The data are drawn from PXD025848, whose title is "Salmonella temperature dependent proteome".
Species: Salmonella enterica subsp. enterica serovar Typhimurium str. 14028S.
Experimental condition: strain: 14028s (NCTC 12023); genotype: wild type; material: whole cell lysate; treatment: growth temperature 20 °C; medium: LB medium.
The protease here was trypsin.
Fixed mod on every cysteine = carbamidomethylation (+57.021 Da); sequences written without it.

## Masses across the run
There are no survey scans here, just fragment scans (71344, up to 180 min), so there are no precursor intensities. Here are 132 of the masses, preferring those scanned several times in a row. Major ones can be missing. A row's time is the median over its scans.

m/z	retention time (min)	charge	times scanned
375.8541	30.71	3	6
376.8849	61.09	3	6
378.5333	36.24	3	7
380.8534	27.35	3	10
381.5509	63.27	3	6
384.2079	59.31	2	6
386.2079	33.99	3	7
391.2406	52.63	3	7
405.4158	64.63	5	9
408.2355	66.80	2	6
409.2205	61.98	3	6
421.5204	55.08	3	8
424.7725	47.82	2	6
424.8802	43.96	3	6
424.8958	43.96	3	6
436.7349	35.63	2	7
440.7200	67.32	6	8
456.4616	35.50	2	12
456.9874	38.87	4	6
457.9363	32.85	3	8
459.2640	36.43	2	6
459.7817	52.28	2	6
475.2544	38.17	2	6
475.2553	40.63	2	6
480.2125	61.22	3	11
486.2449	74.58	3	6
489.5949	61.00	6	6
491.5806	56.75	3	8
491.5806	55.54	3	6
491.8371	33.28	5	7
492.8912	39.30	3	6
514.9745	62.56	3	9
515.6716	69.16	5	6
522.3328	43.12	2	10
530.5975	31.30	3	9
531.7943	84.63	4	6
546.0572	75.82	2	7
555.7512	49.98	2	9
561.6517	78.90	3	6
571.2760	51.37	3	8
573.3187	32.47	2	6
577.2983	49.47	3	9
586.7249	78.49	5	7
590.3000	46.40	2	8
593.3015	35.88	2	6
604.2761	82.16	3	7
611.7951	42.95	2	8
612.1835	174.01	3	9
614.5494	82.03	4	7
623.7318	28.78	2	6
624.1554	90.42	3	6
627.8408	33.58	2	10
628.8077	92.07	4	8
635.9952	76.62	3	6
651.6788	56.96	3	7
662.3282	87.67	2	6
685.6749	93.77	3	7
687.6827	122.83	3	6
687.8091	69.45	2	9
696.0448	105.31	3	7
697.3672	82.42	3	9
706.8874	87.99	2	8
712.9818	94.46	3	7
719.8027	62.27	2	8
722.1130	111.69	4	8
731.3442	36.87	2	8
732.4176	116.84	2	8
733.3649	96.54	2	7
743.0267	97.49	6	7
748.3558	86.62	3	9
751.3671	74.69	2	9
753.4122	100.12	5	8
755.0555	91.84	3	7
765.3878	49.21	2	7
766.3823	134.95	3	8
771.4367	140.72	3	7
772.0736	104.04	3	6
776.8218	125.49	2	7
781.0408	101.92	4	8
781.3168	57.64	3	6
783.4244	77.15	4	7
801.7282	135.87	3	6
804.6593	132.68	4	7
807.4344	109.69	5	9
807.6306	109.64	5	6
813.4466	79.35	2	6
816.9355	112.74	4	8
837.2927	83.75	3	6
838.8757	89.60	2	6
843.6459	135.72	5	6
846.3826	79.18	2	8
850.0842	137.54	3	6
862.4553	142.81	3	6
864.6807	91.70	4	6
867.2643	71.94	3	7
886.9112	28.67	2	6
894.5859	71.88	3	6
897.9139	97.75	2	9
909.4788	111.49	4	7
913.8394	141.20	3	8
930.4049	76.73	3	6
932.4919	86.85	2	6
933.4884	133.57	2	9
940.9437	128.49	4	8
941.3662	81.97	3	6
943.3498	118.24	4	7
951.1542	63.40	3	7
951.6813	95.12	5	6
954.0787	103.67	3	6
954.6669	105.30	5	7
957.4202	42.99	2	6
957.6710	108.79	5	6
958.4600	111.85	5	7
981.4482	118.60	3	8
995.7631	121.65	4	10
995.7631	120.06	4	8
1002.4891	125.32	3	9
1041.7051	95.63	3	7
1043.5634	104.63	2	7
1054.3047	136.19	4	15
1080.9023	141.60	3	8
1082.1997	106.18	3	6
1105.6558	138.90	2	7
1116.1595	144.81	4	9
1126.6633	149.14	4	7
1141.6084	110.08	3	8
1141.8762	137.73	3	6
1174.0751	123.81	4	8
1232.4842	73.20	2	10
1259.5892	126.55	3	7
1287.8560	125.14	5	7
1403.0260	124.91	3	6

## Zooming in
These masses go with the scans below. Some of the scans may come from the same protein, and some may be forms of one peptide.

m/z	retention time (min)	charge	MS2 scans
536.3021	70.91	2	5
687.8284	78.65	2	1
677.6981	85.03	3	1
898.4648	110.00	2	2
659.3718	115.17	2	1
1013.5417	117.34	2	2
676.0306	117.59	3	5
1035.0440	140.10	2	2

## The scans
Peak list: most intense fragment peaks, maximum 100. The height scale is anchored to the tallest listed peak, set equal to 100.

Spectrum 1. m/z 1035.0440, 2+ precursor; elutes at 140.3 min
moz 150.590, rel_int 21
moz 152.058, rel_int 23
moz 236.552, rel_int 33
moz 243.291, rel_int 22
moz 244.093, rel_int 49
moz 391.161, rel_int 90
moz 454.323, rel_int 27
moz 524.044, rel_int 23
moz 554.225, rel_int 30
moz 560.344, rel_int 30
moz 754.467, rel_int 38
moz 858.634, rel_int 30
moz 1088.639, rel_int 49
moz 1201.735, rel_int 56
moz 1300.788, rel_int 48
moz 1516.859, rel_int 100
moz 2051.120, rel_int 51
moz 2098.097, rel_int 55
Putative peptide: (+43.01)-AEFYSEVLTLVVDGKEVK
Posterior probability: 35%
Not ruled out: none
What each peak is: y(5) (560.344); b(2) +(+43.01)-AE (244.093); b(3) +F (391.161); b(4) +Y (554.225)

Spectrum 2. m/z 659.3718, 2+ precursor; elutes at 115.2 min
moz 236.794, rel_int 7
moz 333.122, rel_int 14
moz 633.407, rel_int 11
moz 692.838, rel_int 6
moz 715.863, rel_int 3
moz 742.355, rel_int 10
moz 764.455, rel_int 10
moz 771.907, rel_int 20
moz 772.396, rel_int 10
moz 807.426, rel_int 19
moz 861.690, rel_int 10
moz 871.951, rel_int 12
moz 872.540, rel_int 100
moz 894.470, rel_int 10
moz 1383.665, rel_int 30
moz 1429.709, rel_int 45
Putative peptide: TACLPNFLLLR
Posterior probability: 60%
Not ruled out: none
What each peak is: y(7) (872.540); b(3) +TAC (333.122)

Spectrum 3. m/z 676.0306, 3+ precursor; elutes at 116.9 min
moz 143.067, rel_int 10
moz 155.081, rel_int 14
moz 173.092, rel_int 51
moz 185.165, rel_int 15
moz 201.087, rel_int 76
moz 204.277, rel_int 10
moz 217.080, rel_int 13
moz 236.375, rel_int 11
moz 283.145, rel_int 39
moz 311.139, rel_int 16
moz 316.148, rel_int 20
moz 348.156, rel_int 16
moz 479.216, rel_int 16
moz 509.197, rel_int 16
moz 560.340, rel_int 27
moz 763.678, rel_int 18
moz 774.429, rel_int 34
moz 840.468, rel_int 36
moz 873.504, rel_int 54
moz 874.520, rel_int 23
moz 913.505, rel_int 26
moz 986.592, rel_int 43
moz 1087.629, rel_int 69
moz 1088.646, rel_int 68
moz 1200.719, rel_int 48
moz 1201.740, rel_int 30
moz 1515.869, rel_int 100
Putative peptide: AEFYSEVLTLVVDGKEVK
Posterior probability: 99%
Not ruled out: none
What each peak is: y(5) (560.340); y(7) +VD (774.429); y(8) +V (873.504); y(9) +L (986.592); y(10) +T (1087.629); y(11) +L (1200.719); y(14) +SEV (1515.869); y(16)++ +FY (913.505); b(2) +AE (201.087); b(3) +F (348.156); a(2) (173.092); internal SE (217.080); internal FY-CO (283.145); internal FY (311.139); internal SEV (316.148); internal YSEV (479.216)

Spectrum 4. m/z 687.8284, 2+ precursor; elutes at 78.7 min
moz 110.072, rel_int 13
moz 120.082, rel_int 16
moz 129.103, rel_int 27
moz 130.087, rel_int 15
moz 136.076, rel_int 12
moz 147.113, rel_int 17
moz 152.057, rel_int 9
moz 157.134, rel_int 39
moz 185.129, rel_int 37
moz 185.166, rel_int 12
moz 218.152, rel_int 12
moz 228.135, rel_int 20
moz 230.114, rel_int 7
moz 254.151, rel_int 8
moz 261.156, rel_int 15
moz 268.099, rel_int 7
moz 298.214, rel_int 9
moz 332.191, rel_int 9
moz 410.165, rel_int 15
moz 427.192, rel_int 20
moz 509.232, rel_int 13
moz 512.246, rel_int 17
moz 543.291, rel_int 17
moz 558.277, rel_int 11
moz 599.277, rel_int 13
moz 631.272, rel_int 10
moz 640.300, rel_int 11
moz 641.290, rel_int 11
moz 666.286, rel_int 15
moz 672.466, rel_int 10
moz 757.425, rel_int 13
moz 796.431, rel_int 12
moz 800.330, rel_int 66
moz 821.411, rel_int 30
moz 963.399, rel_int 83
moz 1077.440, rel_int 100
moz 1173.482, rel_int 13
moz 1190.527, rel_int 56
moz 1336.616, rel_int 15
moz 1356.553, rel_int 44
Putative peptide: ALLNYCQYSSR
Posterior probability: 99%
Not ruled out: none
What each peak is: y(4) (512.246); y(5) +Q (640.300); y(6) +C (800.330); y(7) +Y (963.399); y(8) +N (1077.440); y(9) +L (1190.527); b(2) +AL (185.129); b(3) +L (298.214); a(2) (157.134); internal LN (228.135); imm(Y) (136.076)

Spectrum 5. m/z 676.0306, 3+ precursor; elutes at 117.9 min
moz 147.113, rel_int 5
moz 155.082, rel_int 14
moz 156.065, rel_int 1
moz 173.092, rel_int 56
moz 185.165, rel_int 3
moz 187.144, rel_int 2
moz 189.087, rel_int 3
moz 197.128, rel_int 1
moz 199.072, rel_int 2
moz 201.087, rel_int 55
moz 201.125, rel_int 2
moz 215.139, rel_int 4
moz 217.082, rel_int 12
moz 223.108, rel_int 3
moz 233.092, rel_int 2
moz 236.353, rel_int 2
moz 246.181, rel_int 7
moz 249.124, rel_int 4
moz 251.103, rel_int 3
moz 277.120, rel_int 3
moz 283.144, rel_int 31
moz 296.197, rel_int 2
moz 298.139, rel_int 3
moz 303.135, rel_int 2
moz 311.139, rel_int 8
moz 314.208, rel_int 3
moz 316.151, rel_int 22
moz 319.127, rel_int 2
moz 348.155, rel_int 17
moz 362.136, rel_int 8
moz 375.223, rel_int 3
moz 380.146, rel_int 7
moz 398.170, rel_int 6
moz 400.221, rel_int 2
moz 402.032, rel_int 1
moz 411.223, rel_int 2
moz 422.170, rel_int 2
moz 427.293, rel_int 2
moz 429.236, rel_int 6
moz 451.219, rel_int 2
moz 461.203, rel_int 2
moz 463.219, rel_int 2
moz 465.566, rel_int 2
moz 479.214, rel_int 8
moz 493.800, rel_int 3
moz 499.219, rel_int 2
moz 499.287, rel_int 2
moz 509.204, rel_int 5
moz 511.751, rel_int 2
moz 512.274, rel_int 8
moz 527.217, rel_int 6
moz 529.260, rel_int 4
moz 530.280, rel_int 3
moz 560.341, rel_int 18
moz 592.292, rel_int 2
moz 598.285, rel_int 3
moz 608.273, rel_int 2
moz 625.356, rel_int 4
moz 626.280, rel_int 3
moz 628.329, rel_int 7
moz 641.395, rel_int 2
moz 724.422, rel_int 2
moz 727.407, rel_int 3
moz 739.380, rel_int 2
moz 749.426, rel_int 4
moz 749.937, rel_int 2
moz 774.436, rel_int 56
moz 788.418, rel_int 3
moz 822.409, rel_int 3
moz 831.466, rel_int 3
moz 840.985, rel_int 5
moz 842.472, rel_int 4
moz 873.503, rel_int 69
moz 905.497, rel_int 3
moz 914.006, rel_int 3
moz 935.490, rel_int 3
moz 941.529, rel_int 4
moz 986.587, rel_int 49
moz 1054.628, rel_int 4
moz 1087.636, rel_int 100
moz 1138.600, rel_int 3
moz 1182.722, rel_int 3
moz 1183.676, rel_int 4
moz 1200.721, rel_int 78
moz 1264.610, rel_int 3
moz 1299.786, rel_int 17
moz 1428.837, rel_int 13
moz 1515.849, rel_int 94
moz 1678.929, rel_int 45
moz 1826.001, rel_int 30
The same precursor as scan 3. The peaks in common include scan 3's b(3), y(5), y(7), y(8), y(9), y(10), y(11) and y(14).
Putative peptide: AEFYSEVLTLVVDGKEVK
Posterior probability: 99%
Not ruled out: none
What each peak is: y(1) +K (147.113); y(2) +V (246.181); y(3) +E (375.223); y(5) +GK (560.341); y(7) +VD (774.436); y(8) +V (873.503); y(9) +L (986.587); y(9)++ (493.800); y(10) +T (1087.636); y(11) +L (1200.721); y(12) +V (1299.786); y(13) +E (1428.837); y(14) +S (1515.849); y(15) +Y (1678.929); y(16) +F (1826.001); b(2) +AE (201.087); b(3) +F (348.155); y(11)-H2O (1182.722); y(12)-H2O++ (641.395); y(14)-H2O++ (749.426); a(2) (173.092); internal LT-CO (187.144); internal SE-CO (189.087); internal LT-H2O (197.128); internal SE-H2O (199.072); internal LT (215.139); internal SE (217.082); internal YS-CO (223.108); internal YS-H2O (233.092); internal EF-CO (249.124); internal YS (251.103); internal EF (277.120); internal FY-CO (283.144); internal VLT-H2O (296.197); internal SEV-H2O (298.139); internal FY (311.139); internal VLT (314.208); internal SEV (316.151); internal YSE-H2O (362.136); internal YSE (380.146); internal FYS (398.170); internal VDGK (400.221); internal VLTL (427.293); internal SEVL (429.236); internal YSEV (479.214); internal EFYS (527.217)

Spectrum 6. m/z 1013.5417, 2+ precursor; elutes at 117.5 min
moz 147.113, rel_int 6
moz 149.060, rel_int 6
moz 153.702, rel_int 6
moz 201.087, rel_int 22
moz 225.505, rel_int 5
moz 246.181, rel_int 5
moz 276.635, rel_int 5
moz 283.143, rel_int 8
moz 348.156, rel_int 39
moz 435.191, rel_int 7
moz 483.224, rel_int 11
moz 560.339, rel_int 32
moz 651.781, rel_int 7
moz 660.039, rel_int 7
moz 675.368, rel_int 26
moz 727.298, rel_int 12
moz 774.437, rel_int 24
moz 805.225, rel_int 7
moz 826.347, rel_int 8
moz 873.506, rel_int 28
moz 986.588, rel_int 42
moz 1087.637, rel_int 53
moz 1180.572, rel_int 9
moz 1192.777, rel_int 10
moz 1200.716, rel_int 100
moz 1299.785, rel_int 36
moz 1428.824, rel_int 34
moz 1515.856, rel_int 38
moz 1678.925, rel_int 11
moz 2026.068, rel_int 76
Same neutral mass as scan 3, at another charge. Shared peaks include scan 3's b(3), y(5), y(7), y(8), y(9), y(10), y(11) and y(14).
Putative peptide: AEFYSEVLTLVVDGKEVK
Posterior probability: 99%
Not ruled out: none
What each peak is: y(1) +K (147.113); y(2) +V (246.181); y(5) +GKE (560.339); y(6) +D (675.368); y(7) +V (774.437); y(8) +V (873.506); y(9) +L (986.588); y(10) +T (1087.637); y(11) +L (1200.716); y(12) +V (1299.785); y(13) +E (1428.824); y(14) +S (1515.856); y(15) +Y (1678.925); b(2) +AE (201.087); b(3) +F (348.156); b(6) +YSE (727.298); precursor (2026.068)

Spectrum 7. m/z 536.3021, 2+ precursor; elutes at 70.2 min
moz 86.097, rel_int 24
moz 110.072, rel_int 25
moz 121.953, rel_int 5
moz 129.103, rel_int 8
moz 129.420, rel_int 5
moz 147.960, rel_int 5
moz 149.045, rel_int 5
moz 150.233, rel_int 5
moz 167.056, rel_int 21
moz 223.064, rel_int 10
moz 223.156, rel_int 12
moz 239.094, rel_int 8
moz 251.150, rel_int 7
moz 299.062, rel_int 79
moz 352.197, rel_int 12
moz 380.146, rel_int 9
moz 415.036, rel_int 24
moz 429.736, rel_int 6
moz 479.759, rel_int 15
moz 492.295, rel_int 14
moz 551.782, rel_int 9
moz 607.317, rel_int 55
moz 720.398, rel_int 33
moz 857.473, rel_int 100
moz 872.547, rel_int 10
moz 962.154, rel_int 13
Putative peptide: LTHIDFVRA
Posterior probability: 99%
Not ruled out: none
What each peak is: y(4) (492.295); y(5) +D (607.317); y(6) +I (720.398); y(7) +H (857.473); y(8)++ +T (479.759); b(3) +LTH (352.197); internal HI-CO (223.156); internal HI (251.150); imm(L/I) (86.097); imm(H) (110.072)

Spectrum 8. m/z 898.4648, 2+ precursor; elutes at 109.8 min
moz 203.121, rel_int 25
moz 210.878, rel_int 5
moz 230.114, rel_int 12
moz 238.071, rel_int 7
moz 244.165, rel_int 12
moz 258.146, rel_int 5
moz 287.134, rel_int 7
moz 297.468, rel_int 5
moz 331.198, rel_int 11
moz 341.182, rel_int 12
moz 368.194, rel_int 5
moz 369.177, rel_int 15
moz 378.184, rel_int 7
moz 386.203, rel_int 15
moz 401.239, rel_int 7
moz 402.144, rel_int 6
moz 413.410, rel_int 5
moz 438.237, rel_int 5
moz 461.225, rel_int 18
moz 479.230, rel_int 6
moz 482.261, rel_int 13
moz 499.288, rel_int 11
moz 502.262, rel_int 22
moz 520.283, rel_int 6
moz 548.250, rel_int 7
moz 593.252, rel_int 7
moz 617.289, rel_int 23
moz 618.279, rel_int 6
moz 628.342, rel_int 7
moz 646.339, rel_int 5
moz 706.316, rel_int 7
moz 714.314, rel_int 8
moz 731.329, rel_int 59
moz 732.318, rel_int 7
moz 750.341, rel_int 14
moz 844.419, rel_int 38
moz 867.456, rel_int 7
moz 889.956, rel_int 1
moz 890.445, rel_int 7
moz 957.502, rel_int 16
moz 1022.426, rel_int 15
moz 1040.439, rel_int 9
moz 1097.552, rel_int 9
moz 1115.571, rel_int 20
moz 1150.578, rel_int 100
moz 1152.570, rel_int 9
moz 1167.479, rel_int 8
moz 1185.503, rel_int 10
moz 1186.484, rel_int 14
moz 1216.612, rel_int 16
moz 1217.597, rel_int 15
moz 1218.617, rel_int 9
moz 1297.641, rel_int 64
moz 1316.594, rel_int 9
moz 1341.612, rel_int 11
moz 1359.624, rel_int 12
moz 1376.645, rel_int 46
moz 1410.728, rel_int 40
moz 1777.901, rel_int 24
Putative peptide: QTGVIFPADDLTHPLTA
Posterior probability: 90%
Not ruled out: none
What each peak is: y(4) (401.239); y(8) (867.456); y(11) +PAD (1150.578); y(12) +F (1297.641); y(13) +I (1410.728); b(2) +QT (230.114); b(3) +G (287.134); b(4) +V (386.203); b(5) +I (499.288); y(5)-H2O (520.283); b(4)-H2O (368.194); b(4)-NH3 (369.177); b(5)-NH3 (482.261); b(6)-H2O (628.342); precursor-NH3++ (889.956); internal TGV (258.146)

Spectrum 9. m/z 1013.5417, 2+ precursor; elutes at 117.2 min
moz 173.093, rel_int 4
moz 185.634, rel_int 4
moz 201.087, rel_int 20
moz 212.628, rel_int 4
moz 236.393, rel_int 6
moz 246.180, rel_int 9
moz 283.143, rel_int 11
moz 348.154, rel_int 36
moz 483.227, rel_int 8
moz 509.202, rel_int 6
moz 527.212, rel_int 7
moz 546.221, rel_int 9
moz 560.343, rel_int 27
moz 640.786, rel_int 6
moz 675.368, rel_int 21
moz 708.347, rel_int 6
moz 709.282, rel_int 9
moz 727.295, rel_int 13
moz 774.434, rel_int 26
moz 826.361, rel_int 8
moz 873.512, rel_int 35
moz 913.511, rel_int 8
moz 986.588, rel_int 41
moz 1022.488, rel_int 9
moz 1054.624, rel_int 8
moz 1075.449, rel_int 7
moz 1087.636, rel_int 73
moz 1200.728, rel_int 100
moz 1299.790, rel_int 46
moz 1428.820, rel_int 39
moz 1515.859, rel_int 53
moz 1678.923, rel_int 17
Same precursor as scan 6 and at about the same time. Recurring here: scan 6's y(8), y(9), y(10), y(11), y(12), y(13), y(14) and y(15).
Putative peptide: AEFYSEVLTLVVDGKEVK
Posterior probability: 99%
Not ruled out: none
What each peak is: y(2) +VK (246.180); y(5) +GKE (560.343); y(6) +D (675.368); y(7) +V (774.434); y(8) +V (873.512); y(9) +L (986.588); y(10) +T (1087.636); y(11) +L (1200.728); y(12) +V (1299.790); y(13) +E (1428.820); y(14) +S (1515.859); y(15) +Y (1678.923); y(16)++ +F (913.511); b(2) +AE (201.087); b(3) +F (348.154); b(6) +YSE (727.295); b(7) +V (826.361); b(6)-H2O (709.282); b(9)-H2O (1022.488); a(2) (173.093); internal EFYS (527.212)

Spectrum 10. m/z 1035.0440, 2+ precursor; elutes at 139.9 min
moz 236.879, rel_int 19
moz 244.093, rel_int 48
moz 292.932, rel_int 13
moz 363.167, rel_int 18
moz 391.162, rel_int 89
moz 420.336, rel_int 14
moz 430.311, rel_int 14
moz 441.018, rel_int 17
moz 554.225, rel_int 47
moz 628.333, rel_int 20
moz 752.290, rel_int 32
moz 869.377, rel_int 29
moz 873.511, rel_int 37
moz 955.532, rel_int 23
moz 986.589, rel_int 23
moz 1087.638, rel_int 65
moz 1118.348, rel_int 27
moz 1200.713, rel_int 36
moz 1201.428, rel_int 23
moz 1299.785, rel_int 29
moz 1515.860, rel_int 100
Putative peptide: (+43.01)-AEFYSEVLTLVVDGKEVK
Posterior probability: 40%
Not ruled out: none
What each peak is: y(8) (873.511); y(9) +L (986.589); y(10) +T (1087.638); y(11) +L (1200.713); y(12) +V (1299.785); y(14) +SE (1515.860); b(2) +(+43.01)-AE (244.093); b(3) +F (391.162); b(4) +Y (554.225); b(7) +SEV (869.377); b(6)-H2O (752.290); a(3) (363.167)

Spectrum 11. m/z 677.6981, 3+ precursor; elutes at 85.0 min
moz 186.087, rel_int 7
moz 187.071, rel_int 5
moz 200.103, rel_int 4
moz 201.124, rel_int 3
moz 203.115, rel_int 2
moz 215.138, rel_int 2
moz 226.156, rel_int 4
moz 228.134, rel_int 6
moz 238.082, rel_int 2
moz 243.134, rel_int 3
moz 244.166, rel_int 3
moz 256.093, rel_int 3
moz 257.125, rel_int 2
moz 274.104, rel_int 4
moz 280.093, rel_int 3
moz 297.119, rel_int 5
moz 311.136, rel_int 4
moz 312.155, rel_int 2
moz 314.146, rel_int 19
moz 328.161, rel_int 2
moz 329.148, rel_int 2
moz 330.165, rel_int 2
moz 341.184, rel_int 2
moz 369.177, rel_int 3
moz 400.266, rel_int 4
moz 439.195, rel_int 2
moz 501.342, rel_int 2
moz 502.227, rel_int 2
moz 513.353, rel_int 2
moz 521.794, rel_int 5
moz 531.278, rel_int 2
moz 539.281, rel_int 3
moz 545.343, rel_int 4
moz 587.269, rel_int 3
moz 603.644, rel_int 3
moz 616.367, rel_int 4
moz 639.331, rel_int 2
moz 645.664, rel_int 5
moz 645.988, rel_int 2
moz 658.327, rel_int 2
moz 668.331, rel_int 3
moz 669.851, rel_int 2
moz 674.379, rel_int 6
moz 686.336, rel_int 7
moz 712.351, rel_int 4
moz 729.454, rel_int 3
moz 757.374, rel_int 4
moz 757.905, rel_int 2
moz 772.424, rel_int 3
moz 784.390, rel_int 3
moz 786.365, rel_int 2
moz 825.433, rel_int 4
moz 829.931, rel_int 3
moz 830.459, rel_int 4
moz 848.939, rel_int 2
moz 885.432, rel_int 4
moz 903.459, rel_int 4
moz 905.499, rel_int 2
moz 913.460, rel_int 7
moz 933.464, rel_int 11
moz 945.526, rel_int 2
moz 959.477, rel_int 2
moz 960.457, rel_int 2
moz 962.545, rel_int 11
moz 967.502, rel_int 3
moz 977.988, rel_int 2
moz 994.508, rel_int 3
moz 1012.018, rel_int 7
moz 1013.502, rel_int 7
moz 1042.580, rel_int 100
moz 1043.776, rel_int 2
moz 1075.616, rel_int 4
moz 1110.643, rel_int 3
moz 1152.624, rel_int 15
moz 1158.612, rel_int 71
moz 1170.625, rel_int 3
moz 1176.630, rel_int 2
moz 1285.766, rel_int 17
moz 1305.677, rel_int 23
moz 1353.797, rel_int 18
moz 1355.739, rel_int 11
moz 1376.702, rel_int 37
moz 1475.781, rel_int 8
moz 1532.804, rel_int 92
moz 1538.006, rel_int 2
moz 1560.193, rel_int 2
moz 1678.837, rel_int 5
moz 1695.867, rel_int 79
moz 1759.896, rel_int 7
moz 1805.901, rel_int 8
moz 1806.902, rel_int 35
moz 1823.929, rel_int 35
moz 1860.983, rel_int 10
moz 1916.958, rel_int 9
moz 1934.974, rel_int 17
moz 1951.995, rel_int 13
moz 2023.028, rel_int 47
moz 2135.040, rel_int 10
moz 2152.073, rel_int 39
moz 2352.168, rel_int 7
Putative peptide: VATTDEEPILGQTYLPRK
Posterior probability: 90%
Not ruled out: none
What each peak is: y(3) +PRK (400.266); y(4) +L (513.353); y(8) (962.545); y(9) +L (1075.616); y(11) +PI (1285.766); y(13)++ +EE (772.424); y(14)++ +D (829.931); y(15) +T (1759.896); y(16) +T (1860.983); y(8)-NH3 (945.526); a(3) (244.166)
Probably co-isolated: AVGESLEAQQYGVAFPKGSDELREK (4+, m/z 677.84): b(3) (228.134); y(4) (545.343); y(5) (674.379); b(7) (686.336); b(8) (757.374); b(9) (885.432); y(8) (933.464); y(10) (1158.612); y(11) (1305.677); y(13) (1475.781); y(14) (1532.804); y(15) (1695.867); y(16) (1823.929); y(18) (2023.028); y(19) (2152.073); y(21) (2352.168)

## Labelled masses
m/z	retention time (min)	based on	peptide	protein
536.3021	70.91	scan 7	LTHIDFVRA	rplY
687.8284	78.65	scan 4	ALLNYCQYSSR	ygjR
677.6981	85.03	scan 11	VATTDEEPILGQTYLPRK	cysI
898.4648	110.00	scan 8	QTGVIFPADDLTHPLTA	ygjR
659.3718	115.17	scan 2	TACLPNFLLLR (uncertain)	ygjR, if the peptide is right
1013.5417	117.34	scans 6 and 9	AEFYSEVLTLVVDGKEVK	rplY
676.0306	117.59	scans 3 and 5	AEFYSEVLTLVVDGKEVK	rplY
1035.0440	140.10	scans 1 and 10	(+43.01)-AEFYSEVLTLVVDGKEVK (only a guess)	rplY, if the peptide is right

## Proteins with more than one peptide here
- Scans 3, 5, 6, 7 and 9: 2 peptides of Large ribosomal subunit protein bL25 (rplY, Q7CQ71). These scans cover residues 54-71 and 86-94 of its 94 residues. Scans 1 and 10 may belong here too.
- Scans 4 and 8: 2 peptides of Dehydrogenase (ygjR, A0A0F6B708). These scans cover residues 145-155 and 316-332 of its 332 residues. Scan 2 may belong here too.